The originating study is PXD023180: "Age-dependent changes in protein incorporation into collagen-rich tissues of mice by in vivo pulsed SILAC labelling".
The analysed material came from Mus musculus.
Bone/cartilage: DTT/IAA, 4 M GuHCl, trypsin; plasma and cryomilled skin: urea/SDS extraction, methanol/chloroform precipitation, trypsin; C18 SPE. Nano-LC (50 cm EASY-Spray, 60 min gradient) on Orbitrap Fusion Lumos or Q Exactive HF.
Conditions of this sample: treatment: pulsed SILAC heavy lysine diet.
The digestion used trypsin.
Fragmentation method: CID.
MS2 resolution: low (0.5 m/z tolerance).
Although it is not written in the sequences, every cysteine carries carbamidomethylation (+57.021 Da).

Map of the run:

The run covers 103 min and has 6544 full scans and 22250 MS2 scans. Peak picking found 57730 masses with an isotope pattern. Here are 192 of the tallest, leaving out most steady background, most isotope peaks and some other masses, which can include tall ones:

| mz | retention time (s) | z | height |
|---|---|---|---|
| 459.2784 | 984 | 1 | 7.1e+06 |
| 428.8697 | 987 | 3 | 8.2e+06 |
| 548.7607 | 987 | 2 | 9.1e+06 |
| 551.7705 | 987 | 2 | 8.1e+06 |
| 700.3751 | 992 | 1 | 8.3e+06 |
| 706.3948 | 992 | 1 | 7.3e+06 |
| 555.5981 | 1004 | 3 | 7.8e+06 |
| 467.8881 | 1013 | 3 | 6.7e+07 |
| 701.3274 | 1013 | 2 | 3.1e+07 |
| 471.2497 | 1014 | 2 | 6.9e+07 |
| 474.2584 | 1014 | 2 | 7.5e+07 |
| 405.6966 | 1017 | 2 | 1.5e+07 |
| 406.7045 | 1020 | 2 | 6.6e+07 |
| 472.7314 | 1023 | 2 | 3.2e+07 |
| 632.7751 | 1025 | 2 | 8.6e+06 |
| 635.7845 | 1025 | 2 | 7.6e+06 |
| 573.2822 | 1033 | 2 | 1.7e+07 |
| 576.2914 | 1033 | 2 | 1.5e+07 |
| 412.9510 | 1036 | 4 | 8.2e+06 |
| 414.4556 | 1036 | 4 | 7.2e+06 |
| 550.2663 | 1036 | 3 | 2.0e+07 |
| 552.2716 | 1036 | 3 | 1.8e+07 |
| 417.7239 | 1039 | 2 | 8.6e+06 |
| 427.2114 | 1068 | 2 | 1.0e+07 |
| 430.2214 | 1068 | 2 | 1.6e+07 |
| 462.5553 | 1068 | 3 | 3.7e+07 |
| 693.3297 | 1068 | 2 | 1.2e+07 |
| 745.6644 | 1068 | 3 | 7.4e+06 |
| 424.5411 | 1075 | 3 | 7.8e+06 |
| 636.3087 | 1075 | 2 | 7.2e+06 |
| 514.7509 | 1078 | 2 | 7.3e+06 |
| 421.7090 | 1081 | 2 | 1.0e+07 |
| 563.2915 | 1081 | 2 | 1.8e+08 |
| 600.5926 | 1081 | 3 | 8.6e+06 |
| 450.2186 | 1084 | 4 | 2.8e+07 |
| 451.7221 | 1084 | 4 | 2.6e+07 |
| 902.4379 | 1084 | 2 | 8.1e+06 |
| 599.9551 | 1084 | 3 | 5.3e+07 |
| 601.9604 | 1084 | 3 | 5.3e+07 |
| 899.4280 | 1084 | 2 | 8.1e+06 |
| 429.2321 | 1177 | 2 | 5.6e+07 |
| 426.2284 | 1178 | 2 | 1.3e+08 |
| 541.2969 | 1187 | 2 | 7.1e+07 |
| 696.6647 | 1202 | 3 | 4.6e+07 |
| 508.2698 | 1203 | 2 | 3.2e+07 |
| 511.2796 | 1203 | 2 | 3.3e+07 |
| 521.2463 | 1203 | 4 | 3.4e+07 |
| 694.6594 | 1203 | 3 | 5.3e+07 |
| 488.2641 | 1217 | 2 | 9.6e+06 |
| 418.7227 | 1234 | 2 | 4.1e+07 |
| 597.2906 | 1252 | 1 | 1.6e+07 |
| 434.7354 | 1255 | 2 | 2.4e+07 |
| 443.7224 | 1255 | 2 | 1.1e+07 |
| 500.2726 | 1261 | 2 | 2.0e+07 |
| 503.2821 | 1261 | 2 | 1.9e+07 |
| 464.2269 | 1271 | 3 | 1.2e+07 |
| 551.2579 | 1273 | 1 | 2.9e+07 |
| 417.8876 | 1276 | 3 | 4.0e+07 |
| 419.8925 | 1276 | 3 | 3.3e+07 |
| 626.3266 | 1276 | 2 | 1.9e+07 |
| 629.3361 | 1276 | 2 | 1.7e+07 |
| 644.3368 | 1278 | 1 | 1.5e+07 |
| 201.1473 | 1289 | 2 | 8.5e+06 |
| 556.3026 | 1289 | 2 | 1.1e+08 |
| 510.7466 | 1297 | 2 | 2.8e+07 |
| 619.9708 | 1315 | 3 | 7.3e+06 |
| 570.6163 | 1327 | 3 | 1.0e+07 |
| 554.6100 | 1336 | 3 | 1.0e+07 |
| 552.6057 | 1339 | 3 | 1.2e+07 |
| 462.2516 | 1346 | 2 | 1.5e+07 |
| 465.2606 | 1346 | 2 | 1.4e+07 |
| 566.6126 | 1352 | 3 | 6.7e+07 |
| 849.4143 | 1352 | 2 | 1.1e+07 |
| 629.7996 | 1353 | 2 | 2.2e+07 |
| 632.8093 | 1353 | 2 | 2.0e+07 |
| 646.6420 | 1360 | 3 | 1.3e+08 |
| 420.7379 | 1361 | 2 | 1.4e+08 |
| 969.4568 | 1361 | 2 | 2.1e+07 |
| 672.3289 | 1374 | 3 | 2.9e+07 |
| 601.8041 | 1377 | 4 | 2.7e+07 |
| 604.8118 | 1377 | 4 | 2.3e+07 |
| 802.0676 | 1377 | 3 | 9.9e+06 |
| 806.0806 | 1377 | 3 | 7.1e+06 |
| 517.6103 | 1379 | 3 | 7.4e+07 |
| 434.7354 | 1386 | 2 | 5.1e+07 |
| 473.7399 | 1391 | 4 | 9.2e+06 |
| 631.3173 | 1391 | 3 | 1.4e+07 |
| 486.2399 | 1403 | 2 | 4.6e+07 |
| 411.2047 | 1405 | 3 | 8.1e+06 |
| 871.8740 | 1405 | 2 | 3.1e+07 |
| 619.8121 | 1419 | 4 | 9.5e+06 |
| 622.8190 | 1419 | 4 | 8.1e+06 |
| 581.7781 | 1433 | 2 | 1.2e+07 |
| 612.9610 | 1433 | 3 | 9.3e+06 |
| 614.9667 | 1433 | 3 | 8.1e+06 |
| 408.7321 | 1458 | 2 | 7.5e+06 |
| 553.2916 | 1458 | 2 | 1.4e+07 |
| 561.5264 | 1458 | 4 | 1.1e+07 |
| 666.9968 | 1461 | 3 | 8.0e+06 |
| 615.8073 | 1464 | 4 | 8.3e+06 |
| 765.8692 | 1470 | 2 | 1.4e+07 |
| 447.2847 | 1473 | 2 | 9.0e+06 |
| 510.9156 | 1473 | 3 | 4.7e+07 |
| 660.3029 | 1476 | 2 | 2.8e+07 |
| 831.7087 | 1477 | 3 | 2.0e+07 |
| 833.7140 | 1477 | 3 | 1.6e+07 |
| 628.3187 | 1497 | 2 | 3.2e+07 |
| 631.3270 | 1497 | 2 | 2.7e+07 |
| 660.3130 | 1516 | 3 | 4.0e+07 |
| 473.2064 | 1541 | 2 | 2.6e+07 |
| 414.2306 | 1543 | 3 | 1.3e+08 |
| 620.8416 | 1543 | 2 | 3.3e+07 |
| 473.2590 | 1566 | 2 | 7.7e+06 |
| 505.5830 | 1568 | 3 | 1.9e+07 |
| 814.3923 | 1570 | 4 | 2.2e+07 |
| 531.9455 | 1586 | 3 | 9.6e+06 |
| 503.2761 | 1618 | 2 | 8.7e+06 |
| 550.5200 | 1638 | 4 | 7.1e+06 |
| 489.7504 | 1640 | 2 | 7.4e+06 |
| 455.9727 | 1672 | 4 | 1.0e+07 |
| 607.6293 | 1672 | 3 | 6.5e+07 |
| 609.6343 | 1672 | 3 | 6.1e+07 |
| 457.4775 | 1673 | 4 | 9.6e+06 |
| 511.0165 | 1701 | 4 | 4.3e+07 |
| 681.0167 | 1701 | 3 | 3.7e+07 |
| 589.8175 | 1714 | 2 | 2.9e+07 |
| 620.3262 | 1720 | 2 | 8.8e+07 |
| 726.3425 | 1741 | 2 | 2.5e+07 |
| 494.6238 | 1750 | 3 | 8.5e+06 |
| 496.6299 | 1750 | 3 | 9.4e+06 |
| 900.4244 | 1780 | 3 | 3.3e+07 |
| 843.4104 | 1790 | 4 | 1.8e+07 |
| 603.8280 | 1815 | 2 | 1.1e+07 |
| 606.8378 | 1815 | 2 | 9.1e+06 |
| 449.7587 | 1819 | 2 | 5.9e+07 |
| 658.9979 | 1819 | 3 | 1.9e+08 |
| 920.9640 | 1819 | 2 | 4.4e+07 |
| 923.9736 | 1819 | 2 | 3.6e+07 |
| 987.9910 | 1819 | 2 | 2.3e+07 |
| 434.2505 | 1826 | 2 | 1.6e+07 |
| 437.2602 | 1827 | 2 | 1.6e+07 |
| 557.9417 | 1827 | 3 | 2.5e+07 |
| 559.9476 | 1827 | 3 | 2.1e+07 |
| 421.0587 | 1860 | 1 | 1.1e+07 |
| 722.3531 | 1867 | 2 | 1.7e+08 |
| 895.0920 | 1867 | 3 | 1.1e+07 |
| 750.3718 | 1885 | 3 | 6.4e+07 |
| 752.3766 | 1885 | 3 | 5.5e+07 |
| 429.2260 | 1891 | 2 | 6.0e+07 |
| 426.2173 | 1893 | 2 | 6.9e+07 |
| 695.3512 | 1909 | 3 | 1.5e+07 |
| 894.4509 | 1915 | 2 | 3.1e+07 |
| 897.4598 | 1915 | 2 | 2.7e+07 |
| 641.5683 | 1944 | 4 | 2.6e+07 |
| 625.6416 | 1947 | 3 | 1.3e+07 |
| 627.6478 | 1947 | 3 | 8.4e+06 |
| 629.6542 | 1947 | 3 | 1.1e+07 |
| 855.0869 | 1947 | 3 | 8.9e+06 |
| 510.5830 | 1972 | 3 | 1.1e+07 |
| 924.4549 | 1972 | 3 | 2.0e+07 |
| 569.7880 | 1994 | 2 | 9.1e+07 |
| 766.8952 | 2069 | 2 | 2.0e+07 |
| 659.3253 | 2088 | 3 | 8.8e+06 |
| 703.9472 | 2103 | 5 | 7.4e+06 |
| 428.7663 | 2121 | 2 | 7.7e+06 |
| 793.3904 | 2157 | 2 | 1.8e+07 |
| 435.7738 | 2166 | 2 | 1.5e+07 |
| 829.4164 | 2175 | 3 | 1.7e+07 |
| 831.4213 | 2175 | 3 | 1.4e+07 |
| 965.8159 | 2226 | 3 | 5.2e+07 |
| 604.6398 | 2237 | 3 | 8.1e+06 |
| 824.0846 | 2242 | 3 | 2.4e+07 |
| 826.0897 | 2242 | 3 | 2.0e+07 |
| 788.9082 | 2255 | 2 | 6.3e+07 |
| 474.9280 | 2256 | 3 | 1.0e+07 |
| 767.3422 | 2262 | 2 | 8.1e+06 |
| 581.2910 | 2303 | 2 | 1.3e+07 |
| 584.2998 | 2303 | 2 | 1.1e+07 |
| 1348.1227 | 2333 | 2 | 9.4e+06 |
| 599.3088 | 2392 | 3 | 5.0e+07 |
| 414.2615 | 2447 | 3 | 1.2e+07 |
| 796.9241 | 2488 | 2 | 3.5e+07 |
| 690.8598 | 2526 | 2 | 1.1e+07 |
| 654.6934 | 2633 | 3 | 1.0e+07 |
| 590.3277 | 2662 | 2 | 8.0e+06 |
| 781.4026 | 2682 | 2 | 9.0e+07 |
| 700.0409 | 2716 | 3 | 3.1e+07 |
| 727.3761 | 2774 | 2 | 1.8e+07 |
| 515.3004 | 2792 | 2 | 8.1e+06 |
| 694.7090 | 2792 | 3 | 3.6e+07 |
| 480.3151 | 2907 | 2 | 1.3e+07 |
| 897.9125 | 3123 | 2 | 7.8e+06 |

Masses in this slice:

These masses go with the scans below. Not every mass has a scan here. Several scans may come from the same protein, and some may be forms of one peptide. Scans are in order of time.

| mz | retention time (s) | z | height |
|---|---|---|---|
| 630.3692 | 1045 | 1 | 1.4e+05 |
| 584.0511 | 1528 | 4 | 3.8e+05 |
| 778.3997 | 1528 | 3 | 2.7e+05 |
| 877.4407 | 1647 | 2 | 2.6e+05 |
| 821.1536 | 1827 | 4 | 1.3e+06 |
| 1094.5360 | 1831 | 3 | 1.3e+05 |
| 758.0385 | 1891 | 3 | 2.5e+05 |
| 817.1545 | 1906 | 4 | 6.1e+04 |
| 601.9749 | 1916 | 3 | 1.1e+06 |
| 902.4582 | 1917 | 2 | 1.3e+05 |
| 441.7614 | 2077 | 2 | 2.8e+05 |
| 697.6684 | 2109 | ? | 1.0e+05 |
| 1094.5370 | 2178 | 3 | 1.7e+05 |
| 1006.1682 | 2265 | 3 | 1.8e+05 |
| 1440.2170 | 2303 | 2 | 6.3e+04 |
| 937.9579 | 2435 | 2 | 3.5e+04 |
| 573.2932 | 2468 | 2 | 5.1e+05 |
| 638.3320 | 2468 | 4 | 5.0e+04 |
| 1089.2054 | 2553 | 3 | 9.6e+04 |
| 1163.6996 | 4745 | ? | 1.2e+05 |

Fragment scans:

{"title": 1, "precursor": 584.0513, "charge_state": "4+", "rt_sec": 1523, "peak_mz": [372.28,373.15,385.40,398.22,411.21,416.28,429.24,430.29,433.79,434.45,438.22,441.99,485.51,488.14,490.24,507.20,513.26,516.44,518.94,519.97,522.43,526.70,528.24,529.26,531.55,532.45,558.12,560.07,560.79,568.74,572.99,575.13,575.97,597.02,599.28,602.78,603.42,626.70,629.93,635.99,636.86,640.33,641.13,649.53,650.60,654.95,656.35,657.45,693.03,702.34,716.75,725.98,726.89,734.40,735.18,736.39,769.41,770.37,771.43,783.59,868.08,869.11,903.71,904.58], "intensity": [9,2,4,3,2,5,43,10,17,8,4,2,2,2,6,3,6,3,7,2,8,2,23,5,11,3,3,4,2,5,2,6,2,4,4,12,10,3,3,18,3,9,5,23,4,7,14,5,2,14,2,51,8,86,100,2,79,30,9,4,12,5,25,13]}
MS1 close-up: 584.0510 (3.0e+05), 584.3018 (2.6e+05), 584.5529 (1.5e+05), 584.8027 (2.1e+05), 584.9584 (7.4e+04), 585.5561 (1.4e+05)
Shortlist:
1. GTAGEP[+15.9949]GKAGERGLP[+15.9949]GPP[+15.9949]GAVGPAGK (prob. 75%)
Marked peaks: 372.28 (y4); 373.15 (y4 isotope); 411.21 (y5-H2O); 429.24 (y5); 430.29 (y5 isotope); 433.79 (y10 2+); 528.24 (y6); 599.28 (y7); 602.78 (b20 3+ or y20 3+); 635.99 (b21 3+); 640.33 (b14-H2O 2+ or y21 3+); 649.53 (b14 2+); 656.35 (y8); 657.45 (y8 isotope); 702.34 (y23 3+); 734.40 (b16 2+); 769.41 (y9); 770.37 (y9 isotope); 868.08 (b19 2+); 903.71 (b20 2+)

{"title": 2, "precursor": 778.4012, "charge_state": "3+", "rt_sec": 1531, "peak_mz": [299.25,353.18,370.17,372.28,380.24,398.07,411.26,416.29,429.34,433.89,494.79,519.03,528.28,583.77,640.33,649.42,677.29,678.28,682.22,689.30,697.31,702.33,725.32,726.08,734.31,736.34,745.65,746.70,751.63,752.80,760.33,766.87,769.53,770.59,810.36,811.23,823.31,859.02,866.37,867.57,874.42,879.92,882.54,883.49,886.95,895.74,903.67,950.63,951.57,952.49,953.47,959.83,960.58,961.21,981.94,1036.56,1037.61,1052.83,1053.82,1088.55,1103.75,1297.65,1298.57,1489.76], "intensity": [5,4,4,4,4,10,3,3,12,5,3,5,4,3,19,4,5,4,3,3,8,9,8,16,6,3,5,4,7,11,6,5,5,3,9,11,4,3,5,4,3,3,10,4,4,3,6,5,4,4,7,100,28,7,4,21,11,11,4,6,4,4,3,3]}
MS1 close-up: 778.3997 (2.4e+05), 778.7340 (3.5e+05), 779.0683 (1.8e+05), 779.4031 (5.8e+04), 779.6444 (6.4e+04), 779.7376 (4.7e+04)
Shortlist:
1. GTAGEP[+15.9949]GKAGERGLP[+15.9949]GPP[+15.9949]GAVGPAGK (prob. 65%)
Marked peaks: 372.28 (y4); 398.07 (b5-H2O); 411.26 (y5-H2O); 416.29 (b5); 429.34 (y5); 528.28 (y6); 640.33 (b14-H2O 2+ or y21 3+); 649.42 (b14 2+); 702.33 (y23 3+); 725.32 (b16-H2O 2+); 726.08 (y24 3+ or b16-NH3 2+); 734.31 (b16 2+); 769.53 (y9); 810.36 (y18 2+); 866.37 (y10); 874.42 (y19 2+); 959.83 (y21 2+); 1036.56 (y12); 1037.61 (y12 isotope); 1052.83 (y23 2+); 1297.65 (b14); 1298.57 (b14 isotope)

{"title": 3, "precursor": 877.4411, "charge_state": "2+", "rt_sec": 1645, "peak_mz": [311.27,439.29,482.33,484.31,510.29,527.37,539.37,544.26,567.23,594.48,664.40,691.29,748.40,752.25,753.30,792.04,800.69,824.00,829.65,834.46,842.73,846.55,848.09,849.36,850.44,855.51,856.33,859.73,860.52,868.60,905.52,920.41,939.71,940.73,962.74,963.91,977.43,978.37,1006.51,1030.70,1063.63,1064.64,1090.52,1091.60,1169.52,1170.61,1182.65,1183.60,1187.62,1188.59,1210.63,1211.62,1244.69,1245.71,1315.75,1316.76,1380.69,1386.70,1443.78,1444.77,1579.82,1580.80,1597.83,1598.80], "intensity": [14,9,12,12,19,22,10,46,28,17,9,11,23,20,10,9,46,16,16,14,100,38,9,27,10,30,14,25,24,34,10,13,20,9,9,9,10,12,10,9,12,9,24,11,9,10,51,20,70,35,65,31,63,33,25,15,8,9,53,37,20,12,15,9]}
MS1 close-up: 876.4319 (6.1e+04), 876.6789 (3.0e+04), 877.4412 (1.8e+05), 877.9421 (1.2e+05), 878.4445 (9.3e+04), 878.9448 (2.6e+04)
Shortlist:
1. GPRGAAGPP[+15.9949]GATGFP[+15.9949]GAAGR (prob. 75%)
Marked peaks: 311.27 (b3); 439.29 (b5); 482.33 (a6); 510.29 (b6); 527.37 (y6-NH3); 539.37 (a7); 544.26 (y6); 567.23 (b7); 594.48 (y13 2+); 664.40 (b8); 691.29 (y7); 748.40 (y8); 800.69 (y18 2+); 834.46 (b10); 849.36 (y9); 850.44 (y9 isotope); 868.60 (prec-H2O 2+); 905.52 (b11); 920.41 (y10); 977.43 (y11); 1006.51 (b12); 1063.63 (b13); 1064.64 (b13 isotope); 1090.52 (y12); 1091.60 (y12 isotope); 1169.52 (y13-H2O); 1170.61 (y13-NH3); 1187.62 (y13); 1188.59 (y13 isotope); 1210.63 (b14); 1211.62 (b14 isotope); 1244.69 (y14); 1245.71 (y14 isotope); 1315.75 (y15); 1316.76 (y15 isotope); 1380.69 (b16); 1386.70 (y16); 1443.78 (y17); 1444.77 (y17 isotope); 1579.82 (b19); 1580.80 (b19 isotope)

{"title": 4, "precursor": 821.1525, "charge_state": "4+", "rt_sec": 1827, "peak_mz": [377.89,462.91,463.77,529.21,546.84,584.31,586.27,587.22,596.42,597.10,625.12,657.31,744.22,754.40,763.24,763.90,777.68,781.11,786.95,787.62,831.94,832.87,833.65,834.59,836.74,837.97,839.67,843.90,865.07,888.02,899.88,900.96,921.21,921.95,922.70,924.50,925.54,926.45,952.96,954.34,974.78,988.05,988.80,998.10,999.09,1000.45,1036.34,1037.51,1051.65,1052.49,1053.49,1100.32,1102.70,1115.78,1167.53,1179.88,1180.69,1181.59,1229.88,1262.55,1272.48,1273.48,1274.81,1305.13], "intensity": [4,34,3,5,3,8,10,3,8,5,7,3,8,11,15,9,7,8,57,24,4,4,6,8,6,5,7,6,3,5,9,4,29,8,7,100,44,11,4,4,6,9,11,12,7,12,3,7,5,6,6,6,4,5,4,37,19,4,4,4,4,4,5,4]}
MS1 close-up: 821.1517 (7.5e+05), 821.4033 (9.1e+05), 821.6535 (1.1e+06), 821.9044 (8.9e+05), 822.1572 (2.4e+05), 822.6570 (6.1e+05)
Shortlist:
1. AGERGLP[+15.9949]GPP[+15.9949]GAVGPAGKDGEAGAQGAP[+15.9949]GPAGPAGER (prob. 30%)
Marked peaks: 462.91 (y10 2+); 529.21 (y5); 546.84 (b12 2+); 584.31 (b6); 586.27 (y6); 587.22 (y6 isotope); 596.42 (b13 2+); 657.31 (y7); 744.22 (b25 3+); 754.40 (y8 or b8); 763.24 (b26 3+); 786.95 (b27 3+); 924.50 (y10); 925.54 (y10 isotope); 1051.65 (b24 2+); 1052.49 (y12); 1115.78 (b25 2+); 1179.88 (b27 2+)

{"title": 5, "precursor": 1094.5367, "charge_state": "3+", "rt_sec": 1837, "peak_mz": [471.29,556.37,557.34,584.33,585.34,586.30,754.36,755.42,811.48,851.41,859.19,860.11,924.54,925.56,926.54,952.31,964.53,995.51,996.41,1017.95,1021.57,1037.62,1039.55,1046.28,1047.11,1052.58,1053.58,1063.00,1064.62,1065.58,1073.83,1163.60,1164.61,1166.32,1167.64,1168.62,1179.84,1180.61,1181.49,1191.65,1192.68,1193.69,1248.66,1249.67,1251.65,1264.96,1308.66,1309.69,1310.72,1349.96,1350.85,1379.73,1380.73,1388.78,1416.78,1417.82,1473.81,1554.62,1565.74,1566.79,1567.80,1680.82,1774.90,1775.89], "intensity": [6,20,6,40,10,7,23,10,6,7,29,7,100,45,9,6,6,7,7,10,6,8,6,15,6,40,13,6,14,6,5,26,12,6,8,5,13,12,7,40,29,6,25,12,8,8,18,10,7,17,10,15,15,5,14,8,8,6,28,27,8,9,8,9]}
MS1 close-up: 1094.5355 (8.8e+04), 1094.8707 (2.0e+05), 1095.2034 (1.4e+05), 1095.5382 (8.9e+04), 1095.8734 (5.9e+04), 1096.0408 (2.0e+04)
Shortlist:
1. AGERGLP[+15.9949]GPP[+15.9949]GAVGPAGKDGEAGAQGAP[+15.9949]GPAGPAGER (prob. 65%)
Marked peaks: 471.29 (b5); 556.37 (a6); 584.33 (b6); 585.34 (b6 isotope); 754.36 (y8 or b8); 811.48 (y9); 851.41 (b9); 859.19 (b19 2+); 924.54 (y10); 925.56 (y10 isotope); 964.53 (b10); 995.51 (y11); 1017.95 (y23 2+); 1021.57 (b11); 1046.28 (y24 2+); 1052.58 (y12); 1053.58 (y12 isotope); 1064.62 (a12); 1163.60 (y13-NH3 or a13); 1179.84 (b27 2+); 1180.61 (y13); 1181.49 (y13 isotope); 1191.65 (b13); 1192.68 (b13 isotope); 1248.66 (b14); 1249.67 (b14 isotope); 1251.65 (y14); 1264.96 (y29 2+ or b29 2+); 1308.66 (y15); 1309.69 (y15 isotope); 1349.96 (y31 2+); 1379.73 (y16); 1380.73 (y16 isotope); 1388.78 (a16); 1416.78 (b16); 1417.82 (b16 isotope); 1473.81 (b17); 1565.74 (y18); 1566.79 (y18 isotope); 1680.82 (y19)

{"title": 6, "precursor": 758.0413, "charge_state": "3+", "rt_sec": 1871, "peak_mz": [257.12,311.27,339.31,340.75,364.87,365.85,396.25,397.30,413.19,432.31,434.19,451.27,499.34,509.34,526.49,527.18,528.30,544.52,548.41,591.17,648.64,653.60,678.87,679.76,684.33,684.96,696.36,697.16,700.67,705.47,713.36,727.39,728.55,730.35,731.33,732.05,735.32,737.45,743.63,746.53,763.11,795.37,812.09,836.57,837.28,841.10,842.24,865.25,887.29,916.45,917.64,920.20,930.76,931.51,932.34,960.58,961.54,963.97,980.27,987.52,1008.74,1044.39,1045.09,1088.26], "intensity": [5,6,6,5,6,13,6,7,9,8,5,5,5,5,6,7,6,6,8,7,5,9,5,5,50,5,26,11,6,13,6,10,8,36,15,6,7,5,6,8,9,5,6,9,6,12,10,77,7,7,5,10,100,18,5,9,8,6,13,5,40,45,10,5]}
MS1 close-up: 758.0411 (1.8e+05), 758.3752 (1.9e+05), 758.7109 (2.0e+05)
Shortlist:
1. GQAGVMGFPGPKGTAGEP[+15.9949]GKAGER (prob. 70%)
Marked peaks: 257.12 (b3); 365.85 (y7 2+); 396.25 (b5-NH3); 413.19 (b5); 432.31 (y4); 527.18 (b6-NH3); 678.87 (b15 2+); 696.36 (y22 3+); 705.47 (y15-H2O 2+); 713.36 (y7-NH3); 730.35 (y7); 763.11 (y16 2+ or b17-H2O 2+); 836.57 (y17 2+); 865.25 (y18 2+); 916.45 (y9); 917.64 (y9 isotope); 930.76 (y19 2+); 980.27 (y20 2+); 987.52 (y10); 1008.74 (y21 2+); 1044.39 (y22 2+)

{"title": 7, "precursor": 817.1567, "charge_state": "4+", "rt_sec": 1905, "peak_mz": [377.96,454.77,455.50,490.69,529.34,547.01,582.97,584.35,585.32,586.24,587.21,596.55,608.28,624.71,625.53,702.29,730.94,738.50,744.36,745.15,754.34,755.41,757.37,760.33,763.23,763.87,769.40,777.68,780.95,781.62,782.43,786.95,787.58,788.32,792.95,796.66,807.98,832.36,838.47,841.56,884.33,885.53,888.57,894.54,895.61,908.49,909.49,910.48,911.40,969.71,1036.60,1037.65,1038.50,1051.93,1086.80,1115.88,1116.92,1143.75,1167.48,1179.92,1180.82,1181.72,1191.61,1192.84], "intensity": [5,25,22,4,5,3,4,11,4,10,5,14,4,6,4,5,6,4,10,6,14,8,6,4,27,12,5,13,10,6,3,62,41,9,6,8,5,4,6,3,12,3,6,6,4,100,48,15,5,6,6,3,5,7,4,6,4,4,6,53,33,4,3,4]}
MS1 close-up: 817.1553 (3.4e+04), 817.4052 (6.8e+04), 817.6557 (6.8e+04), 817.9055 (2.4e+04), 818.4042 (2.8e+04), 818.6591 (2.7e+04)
Shortlist:
1. AGERGLP[+15.9949]GPP[+15.9949]GAVGPAGKDGEAGAQGAPGPAGPAGER (prob. 25%)
2. AGERGLPGP[+15.9949]P[+15.9949]GAVGPAGKDGEAGAQGAPGPAGPAGER (prob. 5%)
The site of the modification is ambiguous.
Marked peaks (best match): 454.77 (y10 2+); 529.34 (y5); 584.35 (b6); 585.32 (b6 isotope); 586.24 (y6); 587.21 (y6 isotope); 596.55 (b13 2+); 744.36 (b25 3+); 754.34 (y8 or b8); 763.23 (b26 3+); 786.95 (b27 3+); 908.49 (y10); 909.49 (y10 isotope); 1036.60 (y12); 1037.65 (y12 isotope); 1179.92 (b27 2+); 1191.61 (b13)

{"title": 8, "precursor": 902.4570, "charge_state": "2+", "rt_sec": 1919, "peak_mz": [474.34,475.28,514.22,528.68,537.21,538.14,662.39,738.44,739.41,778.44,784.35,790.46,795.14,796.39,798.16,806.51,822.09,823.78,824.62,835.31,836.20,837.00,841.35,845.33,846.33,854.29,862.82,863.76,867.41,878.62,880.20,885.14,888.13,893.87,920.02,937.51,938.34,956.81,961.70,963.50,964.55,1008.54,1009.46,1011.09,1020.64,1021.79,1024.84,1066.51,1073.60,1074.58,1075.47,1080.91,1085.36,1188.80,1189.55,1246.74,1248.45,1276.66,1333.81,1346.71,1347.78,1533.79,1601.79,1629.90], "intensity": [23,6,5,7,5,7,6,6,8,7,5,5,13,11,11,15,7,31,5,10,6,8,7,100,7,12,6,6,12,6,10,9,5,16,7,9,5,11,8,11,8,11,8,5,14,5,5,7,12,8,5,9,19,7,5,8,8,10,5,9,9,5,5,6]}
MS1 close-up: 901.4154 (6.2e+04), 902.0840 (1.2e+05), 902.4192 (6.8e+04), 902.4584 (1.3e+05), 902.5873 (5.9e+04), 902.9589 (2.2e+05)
Shortlist:
1. DRGETGPAGPAGPIGPAGAR (prob. 99%)
Marked peaks: 738.44 (y8); 778.44 (y9-NH3); 784.35 (b8); 841.35 (b9); 845.33 (y19 2+); 963.50 (y11); 964.55 (y11 isotope); 1020.64 (y12); 1021.79 (y12 isotope); 1066.51 (b12); 1073.60 (y13-H2O); 1276.66 (b14); 1346.71 (y16); 1347.78 (y16 isotope); 1601.79 (a19); 1629.90 (b19)

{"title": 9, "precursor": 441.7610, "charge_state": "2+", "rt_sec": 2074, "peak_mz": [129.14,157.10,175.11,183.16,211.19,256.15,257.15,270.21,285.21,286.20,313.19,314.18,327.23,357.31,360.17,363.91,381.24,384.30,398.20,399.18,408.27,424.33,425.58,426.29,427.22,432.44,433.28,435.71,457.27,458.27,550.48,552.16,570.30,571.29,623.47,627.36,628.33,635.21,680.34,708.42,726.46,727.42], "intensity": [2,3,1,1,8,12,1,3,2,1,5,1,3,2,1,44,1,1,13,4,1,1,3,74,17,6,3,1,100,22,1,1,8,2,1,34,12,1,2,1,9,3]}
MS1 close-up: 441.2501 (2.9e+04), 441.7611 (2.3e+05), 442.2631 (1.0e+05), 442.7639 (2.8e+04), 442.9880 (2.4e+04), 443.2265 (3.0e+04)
Shortlist:
1. GVVGLPGQR (prob. 99%)
Marked peaks: 256.15 (b3); 313.19 (b4); 363.91 (y7 2+); 398.20 (a5); 426.29 (b5); 427.22 (b5 isotope); 457.27 (y4); 458.27 (y4 isotope); 570.30 (y5); 571.29 (y5 isotope); 627.36 (y6); 628.33 (y6 isotope); 726.46 (y7); 727.42 (y7 isotope)

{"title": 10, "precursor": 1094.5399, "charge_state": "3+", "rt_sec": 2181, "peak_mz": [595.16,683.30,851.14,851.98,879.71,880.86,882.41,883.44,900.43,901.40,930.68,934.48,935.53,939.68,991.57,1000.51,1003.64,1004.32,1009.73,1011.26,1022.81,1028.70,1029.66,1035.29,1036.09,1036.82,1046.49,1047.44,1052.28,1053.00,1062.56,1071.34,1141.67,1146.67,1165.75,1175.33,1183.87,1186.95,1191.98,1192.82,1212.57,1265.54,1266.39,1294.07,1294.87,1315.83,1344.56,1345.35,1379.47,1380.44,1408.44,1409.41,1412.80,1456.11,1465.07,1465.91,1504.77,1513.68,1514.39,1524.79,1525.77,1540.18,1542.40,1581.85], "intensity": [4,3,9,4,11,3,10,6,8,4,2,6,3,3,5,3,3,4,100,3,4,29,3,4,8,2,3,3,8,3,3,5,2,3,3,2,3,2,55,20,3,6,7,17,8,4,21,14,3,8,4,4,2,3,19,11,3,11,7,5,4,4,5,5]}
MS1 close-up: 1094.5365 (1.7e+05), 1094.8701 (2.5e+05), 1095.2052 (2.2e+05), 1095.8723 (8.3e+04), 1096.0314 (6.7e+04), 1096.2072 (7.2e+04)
Shortlist: no peptide assigned

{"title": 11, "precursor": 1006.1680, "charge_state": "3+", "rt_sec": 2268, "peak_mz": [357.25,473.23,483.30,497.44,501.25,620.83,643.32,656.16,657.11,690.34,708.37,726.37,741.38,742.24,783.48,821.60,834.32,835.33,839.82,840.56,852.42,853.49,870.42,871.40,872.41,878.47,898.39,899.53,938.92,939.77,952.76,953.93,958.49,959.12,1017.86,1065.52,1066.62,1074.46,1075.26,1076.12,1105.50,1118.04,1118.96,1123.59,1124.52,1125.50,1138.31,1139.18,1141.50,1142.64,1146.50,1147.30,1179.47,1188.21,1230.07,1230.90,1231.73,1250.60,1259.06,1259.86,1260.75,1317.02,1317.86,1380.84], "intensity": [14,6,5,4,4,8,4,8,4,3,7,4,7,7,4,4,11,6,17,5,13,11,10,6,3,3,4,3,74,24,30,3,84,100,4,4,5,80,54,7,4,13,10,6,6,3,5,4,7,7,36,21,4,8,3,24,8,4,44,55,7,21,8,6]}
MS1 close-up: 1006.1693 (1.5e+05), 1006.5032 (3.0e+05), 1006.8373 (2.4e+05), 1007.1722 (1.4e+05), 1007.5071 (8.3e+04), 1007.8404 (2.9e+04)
Shortlist:
1. GSP[+15.9949]GADGPAGSP[+15.9949]GTP[+15.9949]GPQGIAGQRGVVGLP[+15.9949]GQR (prob. 35%)
Marked peaks: 473.23 (y4); 501.25 (b6); 643.32 (y6); 656.16 (y13 2+ or b16 2+); 708.37 (b9-H2O); 726.37 (b9); 783.48 (b10); 839.82 (y27 3+); 852.42 (b11-H2O); 870.42 (b11); 871.40 (b11 isotope); 898.39 (y9); 938.92 (y19 2+); 958.49 (y31 3+); 1074.46 (y22 2+); 1118.04 (y23 2+); 1141.50 (b14); 1146.50 (y24 2+); 1230.07 (y26 2+); 1259.06 (y27 2+)

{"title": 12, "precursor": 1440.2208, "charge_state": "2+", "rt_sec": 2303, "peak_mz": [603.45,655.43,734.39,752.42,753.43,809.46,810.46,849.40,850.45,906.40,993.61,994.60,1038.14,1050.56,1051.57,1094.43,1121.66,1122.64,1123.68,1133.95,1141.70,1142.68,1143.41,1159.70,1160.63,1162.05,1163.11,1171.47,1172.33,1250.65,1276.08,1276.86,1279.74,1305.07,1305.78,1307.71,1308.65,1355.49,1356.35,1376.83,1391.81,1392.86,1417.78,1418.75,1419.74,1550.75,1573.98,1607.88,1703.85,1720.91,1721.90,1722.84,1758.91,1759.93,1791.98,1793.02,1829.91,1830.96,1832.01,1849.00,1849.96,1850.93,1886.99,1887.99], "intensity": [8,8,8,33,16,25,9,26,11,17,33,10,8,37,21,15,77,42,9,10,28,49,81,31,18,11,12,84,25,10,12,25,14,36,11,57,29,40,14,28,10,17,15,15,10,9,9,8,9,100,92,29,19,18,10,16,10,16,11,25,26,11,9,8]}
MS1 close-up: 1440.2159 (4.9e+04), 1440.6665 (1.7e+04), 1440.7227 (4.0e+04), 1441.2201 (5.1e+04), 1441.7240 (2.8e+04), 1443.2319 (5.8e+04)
Shortlist:
1. GLTGPIGPP[+15.9949]GPAGAP[+15.9949]GDKGEAGPSGPPGPTGAR (prob. 65%)
Marked peaks: 655.43 (y7); 734.39 (y8-H2O); 752.42 (y8); 753.43 (y8 isotope); 809.46 (y9); 810.46 (y9 isotope); 993.61 (y11); 994.60 (y11 isotope); 1050.56 (y12); 1051.57 (y12 isotope); 1121.66 (y13); 1122.64 (y13 isotope); 1141.70 (b14-H2O); 1142.68 (y26 2+); 1159.70 (b14); 1160.63 (b14 isotope); 1171.47 (y27 2+); 1250.65 (y14); 1305.07 (y30 2+); 1307.71 (y15); 1308.65 (y15 isotope); 1355.49 (y31 2+); 1417.78 (y16-H2O); 1550.75 (y17); 1607.88 (y18); 1703.85 (y19-NH3); 1720.91 (y19); 1721.90 (y19 isotope); 1758.91 (b20); 1759.93 (b20 isotope); 1791.98 (y20); 1829.91 (b21); 1830.96 (y21-H2O); 1832.01 (y21-H2O isotope); 1849.00 (y21); 1849.96 (y21 isotope); 1886.99 (b22); 1887.99 (b22 isotope)

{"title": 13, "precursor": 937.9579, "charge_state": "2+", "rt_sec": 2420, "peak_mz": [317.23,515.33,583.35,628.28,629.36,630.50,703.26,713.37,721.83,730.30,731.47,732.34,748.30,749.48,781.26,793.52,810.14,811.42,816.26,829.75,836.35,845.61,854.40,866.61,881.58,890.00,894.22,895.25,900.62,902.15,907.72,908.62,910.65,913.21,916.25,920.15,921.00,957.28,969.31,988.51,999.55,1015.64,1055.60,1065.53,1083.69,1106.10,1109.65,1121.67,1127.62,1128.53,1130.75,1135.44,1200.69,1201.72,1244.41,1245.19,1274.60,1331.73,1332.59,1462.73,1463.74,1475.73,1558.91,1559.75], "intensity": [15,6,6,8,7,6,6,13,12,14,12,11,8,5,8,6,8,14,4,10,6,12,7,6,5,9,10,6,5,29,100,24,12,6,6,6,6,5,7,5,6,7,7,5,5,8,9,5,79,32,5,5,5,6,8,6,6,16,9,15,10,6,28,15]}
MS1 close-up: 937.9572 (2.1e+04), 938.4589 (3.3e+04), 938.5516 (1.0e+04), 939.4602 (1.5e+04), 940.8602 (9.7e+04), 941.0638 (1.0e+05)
Shortlist:
1. GQAGVMGFP[+15.9949]GPKGTAGEP[+15.9949]GK (prob. 75%)
Marked peaks: 317.23 (y3); 583.35 (b7-H2O); 730.30 (b8-H2O); 748.30 (b8); 749.48 (b8 isotope); 810.14 (y17 2+); 845.61 (y18 2+); 1015.64 (b11); 1109.65 (y12-H2O); 1127.62 (y12); 1128.53 (y12 isotope); 1200.69 (b13); 1274.60 (y13); 1331.73 (y14); 1332.59 (y14 isotope); 1462.73 (y15); 1463.74 (y15 isotope); 1558.91 (b17); 1559.75 (b17 isotope)

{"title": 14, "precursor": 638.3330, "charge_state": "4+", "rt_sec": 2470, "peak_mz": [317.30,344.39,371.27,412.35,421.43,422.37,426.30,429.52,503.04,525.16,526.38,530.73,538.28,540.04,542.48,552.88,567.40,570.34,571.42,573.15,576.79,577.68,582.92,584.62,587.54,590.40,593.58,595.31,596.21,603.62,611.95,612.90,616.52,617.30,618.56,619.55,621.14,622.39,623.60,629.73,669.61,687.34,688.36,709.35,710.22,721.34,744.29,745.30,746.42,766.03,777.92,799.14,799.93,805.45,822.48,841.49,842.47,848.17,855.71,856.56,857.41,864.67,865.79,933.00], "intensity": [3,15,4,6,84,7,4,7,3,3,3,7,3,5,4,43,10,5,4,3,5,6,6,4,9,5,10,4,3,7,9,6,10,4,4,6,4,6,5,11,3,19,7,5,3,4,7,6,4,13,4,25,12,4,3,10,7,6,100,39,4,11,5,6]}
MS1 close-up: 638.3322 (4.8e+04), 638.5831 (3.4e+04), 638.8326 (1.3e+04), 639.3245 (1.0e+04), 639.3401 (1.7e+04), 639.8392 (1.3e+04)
Shortlist: unidentified

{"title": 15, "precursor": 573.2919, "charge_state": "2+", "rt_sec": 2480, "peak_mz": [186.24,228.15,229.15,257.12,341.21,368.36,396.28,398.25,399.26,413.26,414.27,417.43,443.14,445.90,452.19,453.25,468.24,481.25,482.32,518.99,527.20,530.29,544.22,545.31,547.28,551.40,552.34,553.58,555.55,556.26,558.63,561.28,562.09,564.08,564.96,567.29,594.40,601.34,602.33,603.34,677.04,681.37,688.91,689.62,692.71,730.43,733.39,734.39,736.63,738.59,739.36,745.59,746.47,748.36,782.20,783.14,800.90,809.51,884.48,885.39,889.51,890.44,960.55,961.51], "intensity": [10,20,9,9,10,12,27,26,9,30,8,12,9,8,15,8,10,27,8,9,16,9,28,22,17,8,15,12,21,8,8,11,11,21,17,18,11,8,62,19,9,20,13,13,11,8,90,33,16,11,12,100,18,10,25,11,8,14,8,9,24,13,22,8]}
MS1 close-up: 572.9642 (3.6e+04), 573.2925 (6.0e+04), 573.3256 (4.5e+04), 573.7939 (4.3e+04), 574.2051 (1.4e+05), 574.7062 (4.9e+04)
Shortlist:
1. GQAGVMGFPGPK (prob. 99%)
Marked peaks: 186.24 (b2); 257.12 (b3); 396.28 (b5-NH3); 398.25 (y4); 399.26 (y4 isotope); 413.26 (b5); 414.27 (b5 isotope); 527.20 (b6-NH3); 544.22 (b6); 545.31 (y5); 601.34 (b7); 602.33 (y6); 603.34 (y6 isotope); 730.43 (b8-H2O); 733.39 (y7); 734.39 (y7 isotope); 748.36 (b8); 884.48 (b10-H2O); 885.39 (b10-NH3); 889.51 (y9); 890.44 (y9 isotope); 960.55 (y10); 961.51 (y10 isotope)

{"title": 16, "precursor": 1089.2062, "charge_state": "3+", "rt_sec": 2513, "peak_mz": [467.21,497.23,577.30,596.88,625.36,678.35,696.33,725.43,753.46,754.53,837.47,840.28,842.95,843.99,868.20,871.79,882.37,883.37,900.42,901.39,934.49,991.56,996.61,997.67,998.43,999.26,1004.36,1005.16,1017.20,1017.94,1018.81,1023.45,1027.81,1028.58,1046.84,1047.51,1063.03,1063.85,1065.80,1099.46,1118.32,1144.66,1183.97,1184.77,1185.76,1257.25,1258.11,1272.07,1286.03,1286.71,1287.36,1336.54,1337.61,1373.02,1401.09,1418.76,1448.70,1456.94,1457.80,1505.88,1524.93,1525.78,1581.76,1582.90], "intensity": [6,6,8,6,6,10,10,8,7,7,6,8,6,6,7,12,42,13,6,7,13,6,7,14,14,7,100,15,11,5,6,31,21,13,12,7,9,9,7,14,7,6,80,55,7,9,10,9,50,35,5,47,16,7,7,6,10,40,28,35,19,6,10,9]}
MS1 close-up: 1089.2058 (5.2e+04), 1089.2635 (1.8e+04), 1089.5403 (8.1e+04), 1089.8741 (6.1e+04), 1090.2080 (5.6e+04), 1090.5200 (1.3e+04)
Shortlist: unknown

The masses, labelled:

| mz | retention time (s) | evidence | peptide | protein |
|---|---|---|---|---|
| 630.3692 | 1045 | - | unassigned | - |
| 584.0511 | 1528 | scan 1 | GTAGEP[+15.9949]GKAGERGLP[+15.9949]GPP[+15.9949]GAVGPAGK (uncertain) | Col1a1, if the peptide is right |
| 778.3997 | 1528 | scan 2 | GTAGEP[+15.9949]GKAGERGLP[+15.9949]GPP[+15.9949]GAVGPAGK (uncertain) | Col1a1, if the peptide is right |
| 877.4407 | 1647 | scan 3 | GPRGAAGPP[+15.9949]GATGFP[+15.9949]GAAGR (uncertain) | Col1a1, if the peptide is right |
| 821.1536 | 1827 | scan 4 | AGERGLP[+15.9949]GPP[+15.9949]GAVGPAGKDGEAGAQGAP[+15.9949]GPAGPAGER (only a guess) | Col1a1, if the peptide is right |
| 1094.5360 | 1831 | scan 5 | AGERGLP[+15.9949]GPP[+15.9949]GAVGPAGKDGEAGAQGAP[+15.9949]GPAGPAGER (uncertain) | Col1a1, if the peptide is right |
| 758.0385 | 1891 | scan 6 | GQAGVMGFPGPKGTAGEP[+15.9949]GKAGER (uncertain) | Col1a1, if the peptide is right |
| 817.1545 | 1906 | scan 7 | AGERGLP[+15.9949]GPP[+15.9949]GAVGPAGKDGEAGAQGAPGPAGPAGER (only a guess) | Col1a1, if the peptide is right |
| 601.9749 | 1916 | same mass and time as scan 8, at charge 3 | DRGETGPAGPAGPIGPAGAR | Col1a1 |
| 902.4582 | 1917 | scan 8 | DRGETGPAGPAGPIGPAGAR | Col1a1 |
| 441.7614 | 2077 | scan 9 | GVVGLPGQR | Col1a1 |
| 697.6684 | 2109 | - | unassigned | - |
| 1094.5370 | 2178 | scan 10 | unassigned | - |
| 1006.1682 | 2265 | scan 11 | GSP[+15.9949]GADGPAGSP[+15.9949]GTP[+15.9949]GPQGIAGQRGVVGLP[+15.9949]GQR (only a guess) | Col1a1, if the peptide is right |
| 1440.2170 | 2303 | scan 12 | GLTGPIGPP[+15.9949]GPAGAP[+15.9949]GDKGEAGPSGPPGPTGAR (uncertain) | Col1a1, if the peptide is right |
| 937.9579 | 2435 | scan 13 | GQAGVMGFP[+15.9949]GPKGTAGEP[+15.9949]GK (uncertain) | Col1a1, if the peptide is right |
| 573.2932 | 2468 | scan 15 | GQAGVMGFPGPK | Col1a1 |
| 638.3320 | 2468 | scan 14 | unassigned | - |
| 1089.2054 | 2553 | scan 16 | unassigned | - |
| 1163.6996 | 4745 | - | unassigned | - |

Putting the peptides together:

- Scans 8, 9 and 15: 3 peptides of Collagen alpha-1(I) chain (Col1a1, P11087). These scans cover residues 564-575, 948-956 and 1054-1073 of its 1453 residues. Scans 1, 2, 3, 4, 5, 6, 7, 11, 12 and 13 may belong here too.